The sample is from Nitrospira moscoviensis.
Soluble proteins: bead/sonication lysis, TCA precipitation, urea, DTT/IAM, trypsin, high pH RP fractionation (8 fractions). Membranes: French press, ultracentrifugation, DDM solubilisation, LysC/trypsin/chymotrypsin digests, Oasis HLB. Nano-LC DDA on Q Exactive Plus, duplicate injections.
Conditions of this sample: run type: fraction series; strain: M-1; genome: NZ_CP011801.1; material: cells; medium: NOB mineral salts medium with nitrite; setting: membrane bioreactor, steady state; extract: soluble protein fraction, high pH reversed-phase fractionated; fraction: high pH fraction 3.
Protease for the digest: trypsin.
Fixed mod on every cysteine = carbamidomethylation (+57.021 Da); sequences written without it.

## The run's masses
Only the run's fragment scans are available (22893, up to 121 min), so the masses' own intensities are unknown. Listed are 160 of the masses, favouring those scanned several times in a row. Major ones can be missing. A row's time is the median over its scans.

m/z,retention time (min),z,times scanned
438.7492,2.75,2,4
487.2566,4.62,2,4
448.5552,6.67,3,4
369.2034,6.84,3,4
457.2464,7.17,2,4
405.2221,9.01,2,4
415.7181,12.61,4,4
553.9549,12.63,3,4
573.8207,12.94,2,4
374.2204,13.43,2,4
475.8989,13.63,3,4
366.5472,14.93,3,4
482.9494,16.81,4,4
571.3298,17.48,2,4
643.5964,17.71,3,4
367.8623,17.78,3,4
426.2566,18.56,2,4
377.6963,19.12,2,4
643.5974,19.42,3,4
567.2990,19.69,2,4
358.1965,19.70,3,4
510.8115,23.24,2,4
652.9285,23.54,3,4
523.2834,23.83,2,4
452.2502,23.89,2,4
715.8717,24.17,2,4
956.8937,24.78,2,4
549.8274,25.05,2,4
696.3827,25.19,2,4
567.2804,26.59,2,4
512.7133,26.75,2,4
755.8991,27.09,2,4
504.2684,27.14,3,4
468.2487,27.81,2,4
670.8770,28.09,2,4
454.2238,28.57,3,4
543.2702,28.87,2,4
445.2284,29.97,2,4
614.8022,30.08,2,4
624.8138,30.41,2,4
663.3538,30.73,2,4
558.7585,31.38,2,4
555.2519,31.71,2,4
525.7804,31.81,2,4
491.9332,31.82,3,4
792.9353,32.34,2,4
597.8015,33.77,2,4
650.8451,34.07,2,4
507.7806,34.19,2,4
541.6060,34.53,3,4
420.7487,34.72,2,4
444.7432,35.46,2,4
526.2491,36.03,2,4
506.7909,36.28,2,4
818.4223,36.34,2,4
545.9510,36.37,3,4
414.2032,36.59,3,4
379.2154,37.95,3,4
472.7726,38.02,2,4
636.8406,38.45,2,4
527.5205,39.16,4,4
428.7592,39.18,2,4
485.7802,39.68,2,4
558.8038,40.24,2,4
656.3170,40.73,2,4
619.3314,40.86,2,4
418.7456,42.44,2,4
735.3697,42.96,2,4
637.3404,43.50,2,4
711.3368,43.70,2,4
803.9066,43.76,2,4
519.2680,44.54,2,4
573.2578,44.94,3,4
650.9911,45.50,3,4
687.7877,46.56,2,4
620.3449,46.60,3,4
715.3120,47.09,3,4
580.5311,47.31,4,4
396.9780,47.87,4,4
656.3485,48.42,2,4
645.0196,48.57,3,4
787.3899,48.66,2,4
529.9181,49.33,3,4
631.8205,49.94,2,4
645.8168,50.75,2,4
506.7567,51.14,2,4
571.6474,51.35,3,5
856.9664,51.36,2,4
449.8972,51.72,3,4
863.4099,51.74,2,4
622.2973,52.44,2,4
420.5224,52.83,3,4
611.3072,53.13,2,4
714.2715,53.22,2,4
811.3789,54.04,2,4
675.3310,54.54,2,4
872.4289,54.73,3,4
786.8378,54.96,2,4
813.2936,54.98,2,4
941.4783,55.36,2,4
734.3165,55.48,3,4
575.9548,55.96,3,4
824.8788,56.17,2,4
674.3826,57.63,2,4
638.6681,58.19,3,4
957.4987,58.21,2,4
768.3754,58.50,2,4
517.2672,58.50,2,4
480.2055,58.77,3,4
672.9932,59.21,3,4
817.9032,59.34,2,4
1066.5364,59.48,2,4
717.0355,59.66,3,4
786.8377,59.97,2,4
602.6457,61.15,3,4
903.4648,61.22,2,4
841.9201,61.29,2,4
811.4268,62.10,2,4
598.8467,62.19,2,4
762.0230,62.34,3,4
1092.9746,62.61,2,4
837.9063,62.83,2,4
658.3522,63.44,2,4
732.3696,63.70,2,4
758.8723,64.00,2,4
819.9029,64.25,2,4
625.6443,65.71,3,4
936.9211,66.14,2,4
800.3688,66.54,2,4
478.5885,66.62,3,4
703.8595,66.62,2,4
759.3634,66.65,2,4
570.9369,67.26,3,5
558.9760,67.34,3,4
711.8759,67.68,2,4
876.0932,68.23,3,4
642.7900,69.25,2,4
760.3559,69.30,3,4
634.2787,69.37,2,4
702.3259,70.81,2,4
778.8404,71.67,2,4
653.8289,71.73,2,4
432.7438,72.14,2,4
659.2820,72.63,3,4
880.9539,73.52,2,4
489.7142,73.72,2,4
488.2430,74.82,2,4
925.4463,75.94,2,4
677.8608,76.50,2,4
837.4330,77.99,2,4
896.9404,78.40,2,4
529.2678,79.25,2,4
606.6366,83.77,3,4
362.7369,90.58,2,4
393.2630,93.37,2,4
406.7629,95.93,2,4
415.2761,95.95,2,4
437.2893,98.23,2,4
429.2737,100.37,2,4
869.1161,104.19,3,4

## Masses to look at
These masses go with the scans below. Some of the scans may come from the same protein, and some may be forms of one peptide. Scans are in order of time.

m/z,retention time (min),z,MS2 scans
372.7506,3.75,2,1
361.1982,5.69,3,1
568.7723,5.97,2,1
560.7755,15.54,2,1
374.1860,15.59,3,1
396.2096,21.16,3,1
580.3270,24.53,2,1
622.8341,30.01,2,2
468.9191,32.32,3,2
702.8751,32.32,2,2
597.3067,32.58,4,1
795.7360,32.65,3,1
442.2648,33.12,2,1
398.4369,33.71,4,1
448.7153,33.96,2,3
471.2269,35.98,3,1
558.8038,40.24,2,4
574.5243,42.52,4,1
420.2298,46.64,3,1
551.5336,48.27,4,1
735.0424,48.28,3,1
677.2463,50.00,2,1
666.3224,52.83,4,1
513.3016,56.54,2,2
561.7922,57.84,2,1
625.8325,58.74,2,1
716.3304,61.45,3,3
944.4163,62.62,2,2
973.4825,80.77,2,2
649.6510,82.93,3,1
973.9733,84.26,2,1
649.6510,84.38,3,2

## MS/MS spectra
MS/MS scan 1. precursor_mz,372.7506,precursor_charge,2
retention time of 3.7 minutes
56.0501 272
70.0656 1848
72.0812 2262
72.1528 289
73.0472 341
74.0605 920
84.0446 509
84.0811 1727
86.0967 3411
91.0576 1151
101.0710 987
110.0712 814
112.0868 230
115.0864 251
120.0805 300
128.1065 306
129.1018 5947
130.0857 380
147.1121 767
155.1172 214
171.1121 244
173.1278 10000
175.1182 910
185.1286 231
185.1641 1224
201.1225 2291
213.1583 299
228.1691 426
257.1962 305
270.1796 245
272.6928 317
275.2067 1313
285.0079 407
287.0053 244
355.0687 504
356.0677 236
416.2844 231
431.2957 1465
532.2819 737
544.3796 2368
Explained peaks:
147.11: y1+
275.21: y2+
431.30: y4+
544.38: y5+
272.69: y5++
201.12: b2+
129.10: y1-H2O+
130.09: y1-NH3+
257.20: y2-H2O+
74.06: a1+
173.13: a2+
171.11: int. IG
185.16: int. VI-CO
213.16: int. VI
228.17: int. VK
270.18: int. VIG
72.08: immonium V
84.08: immonium K-NH3
86.10: immonium L/I
Proposed sequence: TVIGVKK
Assignment confidence: leaning, 70%
Source protein: Putative NHL repeat protein (NITMOv2_1342, A0A0K2G9Z7), if the peptide is right

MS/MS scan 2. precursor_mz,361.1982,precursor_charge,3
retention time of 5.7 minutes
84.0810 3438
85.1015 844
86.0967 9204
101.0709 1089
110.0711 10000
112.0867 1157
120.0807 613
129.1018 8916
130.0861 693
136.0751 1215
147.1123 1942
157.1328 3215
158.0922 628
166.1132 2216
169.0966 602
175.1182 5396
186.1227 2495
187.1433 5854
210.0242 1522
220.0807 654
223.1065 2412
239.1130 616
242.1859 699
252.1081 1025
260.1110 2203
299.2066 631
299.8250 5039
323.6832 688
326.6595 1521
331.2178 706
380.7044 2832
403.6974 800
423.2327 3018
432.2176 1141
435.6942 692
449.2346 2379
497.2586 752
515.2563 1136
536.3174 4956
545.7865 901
Explained peaks:
175.12: y1+
331.22: y2+
166.11: y2++
323.68: y5++
380.70: y6++
449.23: y7++
299.83: y7+++
158.09: y1-NH3+
497.26: y8-NH3++
157.13: a2+
86.10: immonium L/I
110.07: immonium H
112.09: immonium R-NH3
Proposed sequence: ALHNLSDRR
Assignment confidence: confident, 99%
Source protein: Sigma-54 dependent transcriptional regulator (NITMOv2_0015, A0A0K2G6I8)

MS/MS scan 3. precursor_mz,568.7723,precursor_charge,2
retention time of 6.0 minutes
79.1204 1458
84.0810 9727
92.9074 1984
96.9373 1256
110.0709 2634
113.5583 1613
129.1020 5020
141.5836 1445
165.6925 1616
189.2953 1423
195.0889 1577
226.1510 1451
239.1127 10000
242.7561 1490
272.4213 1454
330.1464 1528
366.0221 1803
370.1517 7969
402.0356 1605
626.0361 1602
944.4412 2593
Explained peaks:
226.15: b2+
129.10: y1-H2O+
84.08: immonium K-NH3
Proposed sequence: KPEACLSM(+15.99)GK
Assignment confidence: tentative, 60%
Source protein: YncE family protein (NITMOv2_4499, A0A0K2GIT7), if the peptide is right

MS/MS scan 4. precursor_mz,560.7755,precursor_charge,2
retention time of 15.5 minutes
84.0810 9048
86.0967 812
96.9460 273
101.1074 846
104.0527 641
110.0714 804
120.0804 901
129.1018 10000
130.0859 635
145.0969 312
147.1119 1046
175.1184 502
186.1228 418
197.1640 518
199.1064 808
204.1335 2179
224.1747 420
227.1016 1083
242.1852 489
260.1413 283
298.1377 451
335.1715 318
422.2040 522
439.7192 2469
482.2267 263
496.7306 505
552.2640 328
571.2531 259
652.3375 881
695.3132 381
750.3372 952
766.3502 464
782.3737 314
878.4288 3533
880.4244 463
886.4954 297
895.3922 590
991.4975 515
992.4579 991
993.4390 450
Explained peaks:
147.11: y1+
204.13: y2+
335.17: y3+
422.20: y4+
695.31: y6+
766.35: y7+
895.39: y8+
992.46: y9+
496.73: y9++
129.10: y1-H2O+
130.09: y1-NH3+
186.12: y2-H2O+
101.11: a1+
552.26: parent-NH3++
298.14: int. PEA
571.25: int. PEACL
84.08: immonium K-NH3
86.10: immonium L/I
104.05: immonium M
Proposed sequence: KPEACLSMGK
Assignment confidence: confident, 99%
Source protein: YncE family protein (NITMOv2_4499, A0A0K2GIT7)

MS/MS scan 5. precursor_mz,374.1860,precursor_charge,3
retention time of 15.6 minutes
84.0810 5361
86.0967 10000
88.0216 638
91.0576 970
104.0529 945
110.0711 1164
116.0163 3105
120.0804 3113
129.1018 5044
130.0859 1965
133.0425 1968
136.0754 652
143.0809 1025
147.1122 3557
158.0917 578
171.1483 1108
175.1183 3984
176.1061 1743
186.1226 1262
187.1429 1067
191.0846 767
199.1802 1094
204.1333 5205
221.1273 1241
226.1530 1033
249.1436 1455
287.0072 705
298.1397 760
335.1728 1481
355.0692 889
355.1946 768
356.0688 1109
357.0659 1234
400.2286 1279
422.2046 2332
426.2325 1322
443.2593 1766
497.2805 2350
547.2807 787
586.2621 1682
The same neutral mass as scan 4, at another charge and at about the same time. The peaks in common include that scan's y1+, y2+, y3+ and y4+.
Explained peaks:
147.11: y1+
204.13: y2+
335.17: y3+
422.20: y4+
226.15: b2+
355.19: b3+
426.23: b4+
586.26: b5+
129.10: y1-H2O+
130.09: y1-NH3+
186.12: y2-H2O+
298.14: int. PEA
84.08: immonium K-NH3
86.10: immonium L/I
104.05: immonium M
133.04: immonium C(cam)
Proposed sequence: KPEACLSMGK
Assignment confidence: confident, 99%
Source protein: YncE family protein (NITMOv2_4499, A0A0K2GIT7)

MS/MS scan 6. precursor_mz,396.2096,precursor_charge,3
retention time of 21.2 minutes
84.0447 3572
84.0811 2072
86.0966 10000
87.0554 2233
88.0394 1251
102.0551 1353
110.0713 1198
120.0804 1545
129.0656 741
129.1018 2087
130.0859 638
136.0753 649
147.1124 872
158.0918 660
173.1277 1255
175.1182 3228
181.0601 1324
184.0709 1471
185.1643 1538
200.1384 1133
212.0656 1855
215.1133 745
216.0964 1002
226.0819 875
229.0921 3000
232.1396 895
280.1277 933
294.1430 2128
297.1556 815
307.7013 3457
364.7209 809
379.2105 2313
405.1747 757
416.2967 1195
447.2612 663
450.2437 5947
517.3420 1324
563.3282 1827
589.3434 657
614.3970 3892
Explained peaks: -
Proposed sequence: unassigned

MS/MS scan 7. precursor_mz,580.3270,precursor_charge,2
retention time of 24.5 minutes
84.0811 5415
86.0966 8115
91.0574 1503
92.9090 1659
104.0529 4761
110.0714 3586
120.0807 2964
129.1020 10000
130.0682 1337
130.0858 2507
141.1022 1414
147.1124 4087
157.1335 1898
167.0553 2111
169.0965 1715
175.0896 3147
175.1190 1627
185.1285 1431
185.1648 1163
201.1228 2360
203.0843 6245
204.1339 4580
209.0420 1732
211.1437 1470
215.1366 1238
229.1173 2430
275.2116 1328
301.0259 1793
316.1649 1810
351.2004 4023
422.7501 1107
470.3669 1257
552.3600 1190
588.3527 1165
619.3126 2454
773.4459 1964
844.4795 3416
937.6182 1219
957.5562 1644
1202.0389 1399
Explained peaks:
147.11: y1+
275.21: y2+
773.45: y7+
844.48: y8+
422.75: y8++
957.56: y9+
203.08: b2+
316.16: b3+
129.10: y1-H2O+
130.09: y1-NH3+
175.09: a2+
84.08: immonium K-NH3
86.10: immonium L/I
104.05: immonium M
Proposed sequence: MAIAANIAEKK
Assignment confidence: confident, 99%
Source protein: YncE family protein (NITMOv2_4499, A0A0K2GIT7)

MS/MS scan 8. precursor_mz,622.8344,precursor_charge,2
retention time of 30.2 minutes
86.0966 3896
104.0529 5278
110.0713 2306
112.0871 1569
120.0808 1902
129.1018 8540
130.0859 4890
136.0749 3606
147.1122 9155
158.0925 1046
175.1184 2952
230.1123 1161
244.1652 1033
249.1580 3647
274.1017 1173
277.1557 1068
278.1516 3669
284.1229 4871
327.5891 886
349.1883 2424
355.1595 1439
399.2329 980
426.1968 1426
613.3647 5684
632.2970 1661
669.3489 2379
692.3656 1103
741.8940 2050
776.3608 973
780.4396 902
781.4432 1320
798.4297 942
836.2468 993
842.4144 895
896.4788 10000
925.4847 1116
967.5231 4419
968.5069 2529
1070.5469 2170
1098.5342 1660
Explained peaks:
147.11: y1+
278.15: y2+
349.19: y3+
632.30: y6+
399.23: b3+
613.36: b5+
896.48: b8+
967.52: b9+
129.10: y1-H2O+
130.09: y1-NH3+
1070.55: y10-H2O+
284.12: int. PAD
355.16: int. PADA
86.10: immonium L/I
104.05: immonium M
112.09: immonium R-NH3
Proposed sequence: RIETIPADAMK
Assignment confidence: confident, 99%
Source protein: Sigma-54 dependent transcriptional regulator (NITMOv2_0015, A0A0K2G6I8)

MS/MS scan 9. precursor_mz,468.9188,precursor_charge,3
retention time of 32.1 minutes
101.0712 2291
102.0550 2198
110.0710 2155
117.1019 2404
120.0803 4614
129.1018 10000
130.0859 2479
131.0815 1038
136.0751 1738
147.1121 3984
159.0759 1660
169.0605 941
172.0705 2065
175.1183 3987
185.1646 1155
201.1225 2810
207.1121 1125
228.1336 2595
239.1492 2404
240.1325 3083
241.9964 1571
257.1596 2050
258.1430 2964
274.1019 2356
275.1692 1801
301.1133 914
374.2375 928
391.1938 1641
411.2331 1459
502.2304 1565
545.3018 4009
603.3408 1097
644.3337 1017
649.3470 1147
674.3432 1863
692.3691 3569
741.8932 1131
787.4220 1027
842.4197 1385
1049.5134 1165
Explained peaks:
147.11: y1+
275.17: y2+
374.24: y3+
545.30: y5+
674.34: y6+
787.42: y7+
1049.51: y9+
228.13: b2+
129.10: y1-H2O+
130.09: y1-NH3+
257.16: y2-H2O+
258.14: y2-NH3+
644.33: y11-H2O++
301.11: int. EGN
391.19: int. KFD
101.07: immonium Q
102.06: immonium E
120.08: immonium F
Proposed sequence: VQKFDLEGNVQK
Assignment confidence: confident, 99%
Source protein: Putative NHL repeat protein (NITMOv2_1342, A0A0K2G9Z7)

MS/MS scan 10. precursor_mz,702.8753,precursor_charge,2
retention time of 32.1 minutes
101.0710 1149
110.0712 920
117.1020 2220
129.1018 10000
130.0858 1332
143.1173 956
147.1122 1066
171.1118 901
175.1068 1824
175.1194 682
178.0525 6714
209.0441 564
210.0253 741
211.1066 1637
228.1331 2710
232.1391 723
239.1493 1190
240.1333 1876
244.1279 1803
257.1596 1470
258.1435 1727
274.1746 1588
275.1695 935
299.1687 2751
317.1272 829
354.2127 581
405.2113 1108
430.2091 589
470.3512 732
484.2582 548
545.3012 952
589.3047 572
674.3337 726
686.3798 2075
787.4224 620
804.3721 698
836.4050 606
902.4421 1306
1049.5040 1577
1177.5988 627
The same neutral mass as scan 9, at another charge and at about the same time. Recurring here: scan 9's b2+, y1+, y2+, y5+, y6+, y7+ and y9+.
Explained peaks:
147.11: y1+
275.17: y2+
545.30: y5+
674.33: y6+
787.42: y7+
902.44: y8+
1049.50: y9+
1177.60: y10+
589.30: y10++
228.13: b2+
129.10: y1-H2O+
130.09: y1-NH3+
257.16: y2-H2O+
258.14: y2-NH3+
211.11: b2-NH3+
101.07: immonium Q
Proposed sequence: VQKFDLEGNVQK
Assignment confidence: confident, 99%
Source protein: Putative NHL repeat protein (NITMOv2_1342, A0A0K2G9Z7)

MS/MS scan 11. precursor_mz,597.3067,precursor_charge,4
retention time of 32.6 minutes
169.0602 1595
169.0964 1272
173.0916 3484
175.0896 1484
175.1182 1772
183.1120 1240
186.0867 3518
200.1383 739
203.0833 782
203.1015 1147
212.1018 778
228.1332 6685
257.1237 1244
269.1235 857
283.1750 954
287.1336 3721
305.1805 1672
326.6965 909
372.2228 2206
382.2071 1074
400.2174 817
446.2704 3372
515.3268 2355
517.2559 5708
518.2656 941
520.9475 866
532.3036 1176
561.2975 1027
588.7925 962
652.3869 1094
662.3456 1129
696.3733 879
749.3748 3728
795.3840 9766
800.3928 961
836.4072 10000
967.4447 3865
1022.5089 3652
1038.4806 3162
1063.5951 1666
Explained peaks:
175.12: y1+
515.33: y5+
652.39: y6+
326.70: y6++
186.09: b2+
257.12: b3+
169.06: b2-NH3+
Proposed sequence: GQAAITNMKDGKETADTHGIAVR via the M+2 peak
Assignment confidence: tentative, 60%
Source protein: YncE family protein (NITMOv2_4499, A0A0K2GIT7), if the peptide is right

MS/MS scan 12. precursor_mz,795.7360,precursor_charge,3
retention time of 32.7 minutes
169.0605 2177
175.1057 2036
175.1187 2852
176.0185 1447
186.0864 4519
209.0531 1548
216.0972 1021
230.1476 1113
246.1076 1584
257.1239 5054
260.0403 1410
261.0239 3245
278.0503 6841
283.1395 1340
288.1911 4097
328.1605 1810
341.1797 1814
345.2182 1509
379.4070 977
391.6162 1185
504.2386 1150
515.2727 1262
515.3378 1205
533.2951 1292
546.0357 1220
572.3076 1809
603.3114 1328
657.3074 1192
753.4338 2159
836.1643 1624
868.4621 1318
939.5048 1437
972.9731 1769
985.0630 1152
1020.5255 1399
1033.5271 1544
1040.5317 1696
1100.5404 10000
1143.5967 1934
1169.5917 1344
Explained peaks:
175.12: y1+
345.22: y3+
515.34: y5+
753.43: y7+
868.46: y8+
939.50: y9+
1040.53: y10+
1169.59: y11+
972.97: y18++
1100.54: y21++
186.09: b2+
257.12: b3+
328.16: b4+
657.31: b7+
1020.53: y19-H2O++
169.06: b2-NH3+
Proposed sequence: GQAAITN(+0.98)MKDGKETADTHGIAVR
Assignment confidence: tentative, 60%
Lower-ranked matches: GQAAITNMKDGKETADTHGIAVR via the M+1 peak (doubtful, 30%)
Deamidation and a 13C precursor both add about 1 Da.
Source protein: YncE family protein (NITMOv2_4499, A0A0K2GIT7)

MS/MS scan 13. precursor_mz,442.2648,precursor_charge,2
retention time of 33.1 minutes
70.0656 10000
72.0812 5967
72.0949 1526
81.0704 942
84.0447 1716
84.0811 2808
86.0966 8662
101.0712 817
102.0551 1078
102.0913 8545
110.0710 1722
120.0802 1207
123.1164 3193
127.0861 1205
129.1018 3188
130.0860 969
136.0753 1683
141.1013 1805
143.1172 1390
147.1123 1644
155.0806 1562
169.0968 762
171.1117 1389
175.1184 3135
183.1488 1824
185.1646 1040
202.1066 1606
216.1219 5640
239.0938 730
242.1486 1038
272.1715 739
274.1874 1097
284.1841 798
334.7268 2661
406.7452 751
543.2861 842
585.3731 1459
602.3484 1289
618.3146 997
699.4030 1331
Explained peaks:
147.11: y1+
602.35: y5+
406.75: y7++
169.10: b2+
129.10: y1-H2O+
130.09: y1-NH3+
141.10: a2+
70.07: immonium P
72.08: immonium V
84.04: immonium Q-NH3
84.08: immonium K-NH3
86.10: immonium L/I
101.07: immonium Q
Proposed sequence: APIDIQVK
Assignment confidence: fairly confident, 95%
Source protein: RND-type permease AcrB (acrB, A0A0K2GAM3)

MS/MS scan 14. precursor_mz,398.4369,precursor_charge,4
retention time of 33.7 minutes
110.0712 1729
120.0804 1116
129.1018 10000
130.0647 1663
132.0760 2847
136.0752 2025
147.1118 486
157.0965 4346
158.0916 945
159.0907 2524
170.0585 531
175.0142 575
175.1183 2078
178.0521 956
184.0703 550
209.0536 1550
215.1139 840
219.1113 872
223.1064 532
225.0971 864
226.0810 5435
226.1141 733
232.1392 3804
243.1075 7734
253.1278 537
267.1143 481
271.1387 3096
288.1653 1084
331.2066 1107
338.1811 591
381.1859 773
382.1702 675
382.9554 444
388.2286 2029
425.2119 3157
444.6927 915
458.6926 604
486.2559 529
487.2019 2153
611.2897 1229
Explained peaks:
175.12: y1+
232.14: y2+
331.21: y3+
388.23: y4+
338.18: y7++
458.69: b8++
487.20: b9++
158.09: y1-NH3+
215.11: y2-NH3+
110.07: immonium H
120.08: immonium F
Proposed sequence: DDKFADSHGMVGVGR
Assignment confidence: fairly confident, 90%
Source protein: YncE family protein (NITMOv2_4499, A0A0K2GIT7)

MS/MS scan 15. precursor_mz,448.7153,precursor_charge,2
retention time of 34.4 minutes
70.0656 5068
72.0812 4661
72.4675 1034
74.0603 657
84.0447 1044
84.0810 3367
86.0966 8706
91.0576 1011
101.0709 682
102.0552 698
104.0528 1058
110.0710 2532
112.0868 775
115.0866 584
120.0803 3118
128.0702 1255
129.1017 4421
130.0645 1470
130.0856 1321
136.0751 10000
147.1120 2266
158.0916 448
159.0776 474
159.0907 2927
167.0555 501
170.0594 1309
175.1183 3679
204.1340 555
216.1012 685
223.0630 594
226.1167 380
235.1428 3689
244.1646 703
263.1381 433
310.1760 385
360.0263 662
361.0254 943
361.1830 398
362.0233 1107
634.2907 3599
Explained peaks:
175.12: y1+
361.18: y3+
634.29: y5+
263.14: b2+
158.09: y1-NH3+
216.10: y4-NH3++
235.14: a2+
72.08: immonium V
112.09: immonium R-NH3
136.08: immonium Y
159.09: immonium W
Proposed sequence: YVWSADR
Assignment confidence: tentative, 60%
Source protein: YncE family protein (NITMOv2_4499, A0A0K2GIT7), if the peptide is right

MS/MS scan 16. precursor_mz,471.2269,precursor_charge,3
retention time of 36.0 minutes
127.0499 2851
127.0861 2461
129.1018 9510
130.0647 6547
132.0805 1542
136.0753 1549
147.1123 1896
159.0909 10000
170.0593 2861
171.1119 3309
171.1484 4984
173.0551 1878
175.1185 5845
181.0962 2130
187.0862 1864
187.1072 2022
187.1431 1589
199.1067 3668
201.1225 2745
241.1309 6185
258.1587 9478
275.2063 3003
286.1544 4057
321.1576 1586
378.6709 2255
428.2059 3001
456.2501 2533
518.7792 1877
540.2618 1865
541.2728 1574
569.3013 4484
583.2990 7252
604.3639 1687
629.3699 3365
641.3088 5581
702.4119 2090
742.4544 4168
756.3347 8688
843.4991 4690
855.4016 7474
Explained peaks:
175.12: y1+
540.26: y4+
641.31: y5+
321.16: y5++
756.33: y6+
378.67: y6++
855.40: y7+
428.21: y7++
173.06: b2+
159.09: immonium W
Proposed sequence: GDVWVVDTNNHR
Assignment confidence: confident, 99%
Source protein: Putative NHL repeat protein (NITMOv2_1342, A0A0K2G9Z7)

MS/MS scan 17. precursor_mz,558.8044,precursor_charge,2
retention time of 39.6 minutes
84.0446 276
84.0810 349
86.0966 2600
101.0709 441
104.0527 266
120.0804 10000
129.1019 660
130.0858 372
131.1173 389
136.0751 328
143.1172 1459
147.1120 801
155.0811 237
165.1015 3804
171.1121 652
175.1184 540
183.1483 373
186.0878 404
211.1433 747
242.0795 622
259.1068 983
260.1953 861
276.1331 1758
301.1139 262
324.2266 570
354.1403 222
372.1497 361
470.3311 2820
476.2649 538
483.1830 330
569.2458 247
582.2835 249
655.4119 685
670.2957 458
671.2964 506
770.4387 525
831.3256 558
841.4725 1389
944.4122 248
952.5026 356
Explained peaks:
147.11: y1+
260.20: y2+
470.33: y4+
655.41: y6+
770.44: y7+
841.47: y8+
276.13: b2+
129.10: y1-H2O+
130.09: y1-NH3+
952.50: y9-NH3+
476.26: y9-H2O++
259.11: b2-NH3+
183.15: int. PL-CO
186.09: int. GQ
211.14: int. PL
301.11: int. DGQ
324.23: int. PLL
372.15: int. QADG
84.04: immonium Q-NH3
84.08: immonium K-NH3
86.10: immonium L/I
101.07: immonium Q
120.08: immonium F
Proposed sequence: FQADGQPLLK
Assignment confidence: confident, 99%
Source protein: Putative NHL repeat protein (NITMOv2_1342, A0A0K2G9Z7)

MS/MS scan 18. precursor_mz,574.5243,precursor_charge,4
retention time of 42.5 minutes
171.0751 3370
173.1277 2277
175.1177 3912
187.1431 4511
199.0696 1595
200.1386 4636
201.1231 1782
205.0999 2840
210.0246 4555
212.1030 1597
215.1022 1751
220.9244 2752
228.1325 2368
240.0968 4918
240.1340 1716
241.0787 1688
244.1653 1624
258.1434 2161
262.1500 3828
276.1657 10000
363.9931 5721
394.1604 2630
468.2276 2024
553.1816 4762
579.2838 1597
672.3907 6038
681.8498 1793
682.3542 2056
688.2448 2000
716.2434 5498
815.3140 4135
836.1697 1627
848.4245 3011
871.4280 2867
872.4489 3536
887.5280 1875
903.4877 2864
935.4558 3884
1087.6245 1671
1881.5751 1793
Explained peaks: -
Proposed sequence: none found

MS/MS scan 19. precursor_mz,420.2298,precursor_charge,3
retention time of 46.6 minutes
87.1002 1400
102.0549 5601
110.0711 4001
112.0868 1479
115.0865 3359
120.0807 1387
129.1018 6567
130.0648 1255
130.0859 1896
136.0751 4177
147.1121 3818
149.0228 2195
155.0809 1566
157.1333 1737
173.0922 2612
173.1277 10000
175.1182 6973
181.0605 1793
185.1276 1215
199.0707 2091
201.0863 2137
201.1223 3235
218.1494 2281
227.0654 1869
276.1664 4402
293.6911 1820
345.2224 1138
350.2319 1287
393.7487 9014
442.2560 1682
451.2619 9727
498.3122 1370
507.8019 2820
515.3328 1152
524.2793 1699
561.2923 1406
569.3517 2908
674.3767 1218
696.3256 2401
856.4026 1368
Explained peaks:
175.12: y1+
515.33: y4+
293.69: y5++
350.23: y6++
393.75: y7++
451.26: y8++
507.80: y9++
498.31: y4-NH3+
569.35: y5-NH3+
442.26: y8-H2O++
227.07: b2-H2O+
102.05: a1+
112.09: immonium R-NH3
Proposed sequence: EDLDSLAAIRR
Assignment confidence: confident, 99%
Source protein: Dipeptide epimerase (NITMOv2_1001, A0A0K2G907)

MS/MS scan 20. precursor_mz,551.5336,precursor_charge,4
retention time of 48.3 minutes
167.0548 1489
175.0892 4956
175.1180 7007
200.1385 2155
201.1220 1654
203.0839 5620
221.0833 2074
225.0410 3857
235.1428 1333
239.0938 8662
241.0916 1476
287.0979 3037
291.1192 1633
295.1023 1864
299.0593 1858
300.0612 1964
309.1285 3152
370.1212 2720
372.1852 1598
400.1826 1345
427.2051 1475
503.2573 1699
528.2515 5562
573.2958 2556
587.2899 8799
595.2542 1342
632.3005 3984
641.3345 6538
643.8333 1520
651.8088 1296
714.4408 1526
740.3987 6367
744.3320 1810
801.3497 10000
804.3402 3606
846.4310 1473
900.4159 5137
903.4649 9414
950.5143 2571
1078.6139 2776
Explained peaks:
175.12: y1+
503.26: y4+
632.30: y5+
846.43: y7+
587.29: b12++
643.83: b13++
Proposed sequence: RPSQPLHGGN(+0.98)GAIATLEQAER
Assignment confidence: leaning, 75%
Source protein: Sigma-54 dependent transcriptional regulator (NITMOv2_0015, A0A0K2G6I8), if the peptide is right

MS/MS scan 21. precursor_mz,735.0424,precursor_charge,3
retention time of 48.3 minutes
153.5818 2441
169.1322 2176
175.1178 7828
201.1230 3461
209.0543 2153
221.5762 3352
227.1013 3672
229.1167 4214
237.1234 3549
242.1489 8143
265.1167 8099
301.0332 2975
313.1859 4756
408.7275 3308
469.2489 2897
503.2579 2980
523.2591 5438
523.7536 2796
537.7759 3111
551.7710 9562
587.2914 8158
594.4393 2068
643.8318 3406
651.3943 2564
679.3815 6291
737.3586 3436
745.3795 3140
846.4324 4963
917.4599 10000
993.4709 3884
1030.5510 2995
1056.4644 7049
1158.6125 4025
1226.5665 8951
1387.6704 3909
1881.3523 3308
Explained peaks:
175.12: y1+
503.26: y4+
745.38: y6+
846.43: y7+
917.46: y8+
1030.55: y9+
1158.61: y11+
1387.67: y14+
469.25: b4+
679.38: b6+
408.73: b7++
523.26: b10++
551.77: b11++
587.29: b12++
643.83: b13++
651.39: a6+
242.15: int. GAI
313.19: int. GAIA
Proposed sequence: RPSQPLHGGN(+0.98)GAIATLEQAER
Assignment confidence: fairly confident, 95%
Source protein: Sigma-54 dependent transcriptional regulator (NITMOv2_0015, A0A0K2G6I8)

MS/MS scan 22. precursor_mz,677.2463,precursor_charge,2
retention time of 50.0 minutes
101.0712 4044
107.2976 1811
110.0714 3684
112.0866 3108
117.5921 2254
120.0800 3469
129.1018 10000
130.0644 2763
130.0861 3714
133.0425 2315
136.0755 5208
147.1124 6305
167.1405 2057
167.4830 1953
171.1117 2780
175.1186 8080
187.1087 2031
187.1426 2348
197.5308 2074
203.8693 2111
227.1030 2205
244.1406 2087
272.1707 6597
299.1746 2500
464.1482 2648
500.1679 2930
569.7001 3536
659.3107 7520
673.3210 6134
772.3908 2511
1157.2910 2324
Explained peaks: -
Proposed sequence: no reliable match

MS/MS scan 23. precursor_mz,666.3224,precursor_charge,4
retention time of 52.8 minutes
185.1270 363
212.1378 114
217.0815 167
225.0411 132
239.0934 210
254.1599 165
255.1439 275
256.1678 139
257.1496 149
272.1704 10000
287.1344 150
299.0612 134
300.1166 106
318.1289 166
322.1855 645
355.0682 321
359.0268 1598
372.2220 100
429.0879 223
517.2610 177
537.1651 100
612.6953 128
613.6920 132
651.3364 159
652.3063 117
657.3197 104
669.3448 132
Explained peaks: -
Proposed sequence: unidentified

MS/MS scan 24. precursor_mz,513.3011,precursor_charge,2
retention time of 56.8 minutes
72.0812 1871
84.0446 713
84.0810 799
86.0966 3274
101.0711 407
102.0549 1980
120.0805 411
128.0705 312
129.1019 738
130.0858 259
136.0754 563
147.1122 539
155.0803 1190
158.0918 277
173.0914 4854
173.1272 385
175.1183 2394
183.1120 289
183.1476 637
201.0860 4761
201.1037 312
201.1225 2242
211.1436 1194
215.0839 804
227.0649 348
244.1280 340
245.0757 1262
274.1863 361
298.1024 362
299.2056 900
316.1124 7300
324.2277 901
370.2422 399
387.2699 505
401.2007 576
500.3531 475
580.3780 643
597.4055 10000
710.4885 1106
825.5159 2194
Explained peaks:
175.12: y1+
274.19: y2+
387.27: y3+
500.35: y4+
597.41: y5+
299.21: y5++
710.49: y6+
825.52: y7+
201.09: b2+
316.11: b3+
158.09: y1-NH3+
370.24: y3-NH3+
580.38: y5-NH3+
298.10: b3-H2O+
173.09: a2+
183.15: int. IP-CO
211.14: int. IP
227.06: int. ED-H2O
245.08: int. ED
324.23: int. IPL
72.08: immonium V
84.04: immonium E-H2O
86.10: immonium L/I
102.05: immonium E
Proposed sequence: AEDIPLLVR
Assignment confidence: confident, 99%
Source protein: Sigma-54 dependent transcriptional regulator (NITMOv2_0015, A0A0K2G6I8)

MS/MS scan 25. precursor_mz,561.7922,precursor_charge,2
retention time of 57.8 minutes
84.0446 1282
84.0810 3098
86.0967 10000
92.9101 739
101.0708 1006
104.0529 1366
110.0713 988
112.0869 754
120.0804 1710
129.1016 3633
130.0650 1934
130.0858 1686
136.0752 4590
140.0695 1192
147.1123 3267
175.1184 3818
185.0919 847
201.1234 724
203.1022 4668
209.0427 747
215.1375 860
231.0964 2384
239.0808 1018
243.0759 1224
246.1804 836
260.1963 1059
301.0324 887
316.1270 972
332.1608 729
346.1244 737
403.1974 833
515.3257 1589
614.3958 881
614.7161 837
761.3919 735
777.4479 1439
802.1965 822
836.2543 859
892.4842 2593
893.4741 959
Explained peaks:
175.12: y1+
515.33: y4+
614.40: y5+
777.45: y6+
892.48: y7+
231.10: b2+
346.12: b3+
203.10: a2+
84.04: immonium E-H2O
86.10: immonium L/I
112.09: immonium R-NH3
136.08: immonium Y
Proposed sequence: TEDYVNLLR
Assignment confidence: confident, 99%
Source protein: RND-type permease AcrB (acrB, A0A0K2GAM3)

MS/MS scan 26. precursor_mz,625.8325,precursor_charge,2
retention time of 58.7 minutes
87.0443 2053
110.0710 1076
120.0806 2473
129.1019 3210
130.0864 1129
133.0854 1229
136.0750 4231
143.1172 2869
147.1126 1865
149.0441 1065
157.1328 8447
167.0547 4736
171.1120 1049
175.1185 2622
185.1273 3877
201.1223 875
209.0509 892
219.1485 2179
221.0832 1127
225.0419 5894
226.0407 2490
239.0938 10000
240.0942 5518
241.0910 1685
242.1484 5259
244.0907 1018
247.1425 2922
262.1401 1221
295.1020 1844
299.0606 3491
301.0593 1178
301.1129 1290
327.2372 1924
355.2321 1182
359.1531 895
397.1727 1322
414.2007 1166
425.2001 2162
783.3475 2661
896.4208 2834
Explained peaks:
147.11: y1+
262.14: y2+
425.20: y3+
783.35: y7+
185.13: b2+
242.15: b3+
355.23: b4+
129.10: y1-H2O+
130.09: y1-NH3+
157.13: a2+
327.24: a4+
359.15: int. GSDV
136.08: immonium Y
Proposed sequence: AIGILGSDVYDK
Assignment confidence: confident, 99%
Source protein: Uncharacterized protein (NITMOv2_1004, A0A0K2G8Z6)

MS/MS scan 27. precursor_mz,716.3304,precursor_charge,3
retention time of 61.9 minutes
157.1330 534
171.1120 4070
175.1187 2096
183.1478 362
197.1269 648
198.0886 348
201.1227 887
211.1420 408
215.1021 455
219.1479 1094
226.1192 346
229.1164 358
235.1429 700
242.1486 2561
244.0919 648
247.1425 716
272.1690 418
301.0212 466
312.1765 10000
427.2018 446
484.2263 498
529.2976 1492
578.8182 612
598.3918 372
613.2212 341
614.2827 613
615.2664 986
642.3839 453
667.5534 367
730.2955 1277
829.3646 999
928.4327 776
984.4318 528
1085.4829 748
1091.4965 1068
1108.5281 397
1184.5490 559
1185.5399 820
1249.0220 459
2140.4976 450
Explained peaks:
175.12: y1+
312.18: y2+
427.20: y3+
484.23: y4+
615.27: y5+
730.30: y6+
829.36: y7+
928.43: y8+
1091.50: y9+
171.11: b2+
242.15: b3+
215.10: int. VD
244.09: int. DQ
Proposed sequence: GIAVDQNDGSVYVVDMGN(+0.98)HR
Assignment confidence: confident, 99%
Source protein: Putative NHL repeat protein (NITMOv2_1342, A0A0K2G9Z7)

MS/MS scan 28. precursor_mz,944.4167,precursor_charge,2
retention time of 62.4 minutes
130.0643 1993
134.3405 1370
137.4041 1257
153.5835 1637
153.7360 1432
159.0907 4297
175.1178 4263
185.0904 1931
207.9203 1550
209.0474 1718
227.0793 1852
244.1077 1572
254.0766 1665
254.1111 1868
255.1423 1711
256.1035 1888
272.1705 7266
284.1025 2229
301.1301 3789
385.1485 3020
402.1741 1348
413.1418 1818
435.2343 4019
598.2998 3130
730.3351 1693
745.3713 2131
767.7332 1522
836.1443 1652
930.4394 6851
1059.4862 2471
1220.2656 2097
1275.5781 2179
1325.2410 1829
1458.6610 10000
Explained peaks:
175.12: y1+
272.17: y2+
435.23: y3+
598.30: y4+
745.37: y5+
930.44: y7+
1059.49: y8+
1458.66: y12+
244.11: b2+
301.13: b3+
255.14: y2-NH3+
185.09: int. PS
159.09: immonium W
Proposed sequence: WGGEPSSQEGQFYYPR
Assignment confidence: confident, 99%
Source protein: Putative NHL repeat protein (NITMOv2_1342, A0A0K2G9Z7)

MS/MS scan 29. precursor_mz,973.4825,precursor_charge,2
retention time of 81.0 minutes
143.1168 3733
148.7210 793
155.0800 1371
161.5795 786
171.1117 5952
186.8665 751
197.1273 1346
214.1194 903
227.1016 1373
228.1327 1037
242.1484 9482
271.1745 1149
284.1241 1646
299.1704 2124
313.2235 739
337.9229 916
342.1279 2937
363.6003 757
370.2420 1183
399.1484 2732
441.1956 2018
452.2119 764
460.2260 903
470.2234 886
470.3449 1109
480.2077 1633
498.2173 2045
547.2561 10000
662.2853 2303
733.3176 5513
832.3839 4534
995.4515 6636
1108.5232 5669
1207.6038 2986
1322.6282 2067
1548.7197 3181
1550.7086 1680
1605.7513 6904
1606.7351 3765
Explained peaks:
460.23: y4+
547.26: y5+
662.29: y6+
733.32: y7+
832.38: y8+
995.45: y9+
1108.52: y10+
1207.60: y11+
1322.63: y12+
1548.72: y14+
1605.75: y15+
171.11: b2+
242.15: b3+
143.12: a2+
155.08: int. GP
227.10: int. PE
228.13: int. AVG
284.12: int. GPE
342.13: int. PED
399.15: int. GPED
441.20: int. PEDV
Proposed sequence: GLAVGPEDVLYVADSGNNR
Assignment confidence: confident, 99%
Source protein: Putative NHL repeat protein (NITMOv2_1342, A0A0K2G9Z7)

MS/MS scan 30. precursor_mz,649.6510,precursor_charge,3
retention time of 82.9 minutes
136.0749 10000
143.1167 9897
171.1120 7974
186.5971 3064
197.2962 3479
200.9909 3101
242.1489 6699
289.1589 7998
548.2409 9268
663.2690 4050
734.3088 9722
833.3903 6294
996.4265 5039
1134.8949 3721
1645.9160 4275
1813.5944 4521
Against scan 29, this peptide measures about 0.98 Da heavier. Shared peaks include scan 29's b2+ and b3+. Shifted by that mass: scan 29's y5+ to 548.24, y6+ to 663.27, y7+ to 734.31, y9+ to 996.43.
Explained peaks:
289.16: y2+
548.24: y5+
663.27: y6+
734.31: y7+
833.39: y8+
996.43: y9+
171.11: b2+
242.15: b3+
143.12: a2+
136.07: immonium Y
Proposed sequence: GLAVGPEDVLYVADSGN(+0.98)NR
Assignment confidence: fairly confident, 85%
Source protein: Putative NHL repeat protein (NITMOv2_1342, A0A0K2G9Z7)

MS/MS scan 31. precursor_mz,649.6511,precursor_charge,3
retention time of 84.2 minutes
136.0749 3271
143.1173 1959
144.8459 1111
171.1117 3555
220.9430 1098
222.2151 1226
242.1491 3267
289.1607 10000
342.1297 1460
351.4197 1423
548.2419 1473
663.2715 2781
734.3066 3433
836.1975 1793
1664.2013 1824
The same precursor as scan 30. Shared peaks include that scan's b2+, b3+, y2+, y5+, y6+ and y7+.
Explained peaks:
289.16: y2+
548.24: y5+
663.27: y6+
734.31: y7+
171.11: b2+
242.15: b3+
143.12: a2+
342.13: int. PED
136.07: immonium Y
Proposed sequence: GLAVGPEDVLYVADSGN(+0.98)NR
Assignment confidence: fairly confident, 85%
Source protein: Putative NHL repeat protein (NITMOv2_1342, A0A0K2G9Z7)

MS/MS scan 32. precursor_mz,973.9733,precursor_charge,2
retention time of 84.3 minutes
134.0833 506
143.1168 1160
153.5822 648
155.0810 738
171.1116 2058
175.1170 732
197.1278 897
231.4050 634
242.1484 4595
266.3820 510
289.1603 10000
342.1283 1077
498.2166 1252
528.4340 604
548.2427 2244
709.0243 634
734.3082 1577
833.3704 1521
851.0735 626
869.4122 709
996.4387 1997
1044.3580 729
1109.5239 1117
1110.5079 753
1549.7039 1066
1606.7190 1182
The same neutral mass as scan 31, at another charge and at about the same time. Recurring here: that scan's b2+, b3+, y2+, y5+ and y7+.
Explained peaks:
175.12: y1+
289.16: y2+
548.24: y5+
734.31: y7+
833.37: y8+
996.44: y9+
1109.52: y10+
1549.70: y14+
1606.72: y15+
171.11: b2+
242.15: b3+
143.12: a2+
155.08: int. GP
342.13: int. PED
Proposed sequence: GLAVGPEDVLYVADSGN(+0.98)NR
Assignment confidence: fairly confident, 95%
Source protein: Putative NHL repeat protein (NITMOv2_1342, A0A0K2G9Z7)

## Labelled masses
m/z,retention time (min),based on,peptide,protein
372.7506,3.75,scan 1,TVIGVKK (uncertain),"Putative NHL repeat protein (A0A0K2G9Z7), if the peptide is right"
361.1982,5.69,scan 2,ALHNLSDRR,Sigma-54 dependent transcriptional regulator (A0A0K2G6I8)
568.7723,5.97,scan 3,KPEACLSM(+15.99)GK (uncertain),"YncE family protein (A0A0K2GIT7), if the peptide is right"
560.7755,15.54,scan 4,KPEACLSMGK,YncE family protein (A0A0K2GIT7)
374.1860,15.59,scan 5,KPEACLSMGK,YncE family protein (A0A0K2GIT7)
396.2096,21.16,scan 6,unknown,-
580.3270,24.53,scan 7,MAIAANIAEKK,YncE family protein (A0A0K2GIT7)
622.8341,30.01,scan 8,RIETIPADAMK,Sigma-54 dependent transcriptional regulator (A0A0K2G6I8)
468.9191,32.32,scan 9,VQKFDLEGNVQK,Putative NHL repeat protein (A0A0K2G9Z7)
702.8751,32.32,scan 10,VQKFDLEGNVQK,Putative NHL repeat protein (A0A0K2G9Z7)
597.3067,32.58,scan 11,GQAAITNMKDGKETADTHGIAVR via the M+2 peak (uncertain),"YncE family protein (A0A0K2GIT7), if the peptide is right"
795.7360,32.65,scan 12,GQAAITN(+0.98)MKDGKETADTHGIAVR (uncertain),YncE family protein (A0A0K2GIT7)
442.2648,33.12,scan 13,APIDIQVK,acrB
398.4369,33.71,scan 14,DDKFADSHGMVGVGR,YncE family protein (A0A0K2GIT7)
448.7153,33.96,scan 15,YVWSADR (uncertain),"YncE family protein (A0A0K2GIT7), if the peptide is right"
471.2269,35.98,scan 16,GDVWVVDTNNHR,Putative NHL repeat protein (A0A0K2G9Z7)
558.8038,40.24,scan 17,FQADGQPLLK,Putative NHL repeat protein (A0A0K2G9Z7)
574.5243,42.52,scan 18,unknown,-
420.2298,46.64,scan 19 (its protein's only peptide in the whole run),EDLDSLAAIRR,Dipeptide epimerase (A0A0K2G907) (rests on one peptide)
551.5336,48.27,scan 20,RPSQPLHGGN(+0.98)GAIATLEQAER (uncertain),"Sigma-54 dependent transcriptional regulator (A0A0K2G6I8), if the peptide is right"
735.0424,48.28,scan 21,RPSQPLHGGN(+0.98)GAIATLEQAER,Sigma-54 dependent transcriptional regulator (A0A0K2G6I8)
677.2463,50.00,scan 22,unknown,-
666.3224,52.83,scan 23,unknown,-
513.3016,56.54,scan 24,AEDIPLLVR,Sigma-54 dependent transcriptional regulator (A0A0K2G6I8)
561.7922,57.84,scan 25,TEDYVNLLR,acrB
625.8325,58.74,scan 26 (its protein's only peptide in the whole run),AIGILGSDVYDK,Uncharacterized protein (A0A0K2G8Z6) (rests on one peptide)
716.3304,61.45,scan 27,GIAVDQNDGSVYVVDMGN(+0.98)HR,Putative NHL repeat protein (A0A0K2G9Z7)
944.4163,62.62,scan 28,WGGEPSSQEGQFYYPR,Putative NHL repeat protein (A0A0K2G9Z7)
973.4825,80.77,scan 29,GLAVGPEDVLYVADSGNNR,Putative NHL repeat protein (A0A0K2G9Z7)
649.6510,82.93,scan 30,GLAVGPEDVLYVADSGN(+0.98)NR,Putative NHL repeat protein (A0A0K2G9Z7)
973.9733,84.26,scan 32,GLAVGPEDVLYVADSGN(+0.98)NR,Putative NHL repeat protein (A0A0K2G9Z7)
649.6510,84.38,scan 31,GLAVGPEDVLYVADSGN(+0.98)NR,Putative NHL repeat protein (A0A0K2G9Z7)

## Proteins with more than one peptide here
- Scans 2, 8, 21 and 24: 4 peptides of Sigma-54 dependent transcriptional regulator (NITMOv2_0015, A0A0K2G6I8). These scans cover residues 449-457, 584-592, 605-615 and 654-674 of its 718 residues. Scan 20 may belong here too.
- Scans 4, 5, 7, 12 and 14: 4 peptides of YncE family protein (NITMOv2_4499, A0A0K2GIT7). These scans cover residues 119-128, 141-151, 282-296 and 389-411 of its 412 residues. Scans 3, 11 and 15 may belong here too.
- Scans 9, 10, 16, 17, 27, 28, 29, 30, 31 and 32: 6 peptides of Putative NHL repeat protein (NITMOv2_1342, A0A0K2G9Z7). These scans cover residues 206-252, 296-305, 740-751 and 829-848 of its 989 residues. Scan 1 may belong here too.
- Scans 13 and 25: 2 peptides of RND-type permease AcrB (acrB, A0A0K2GAM3). These scans cover residues 634-642 and 672-679 of its 1089 residues.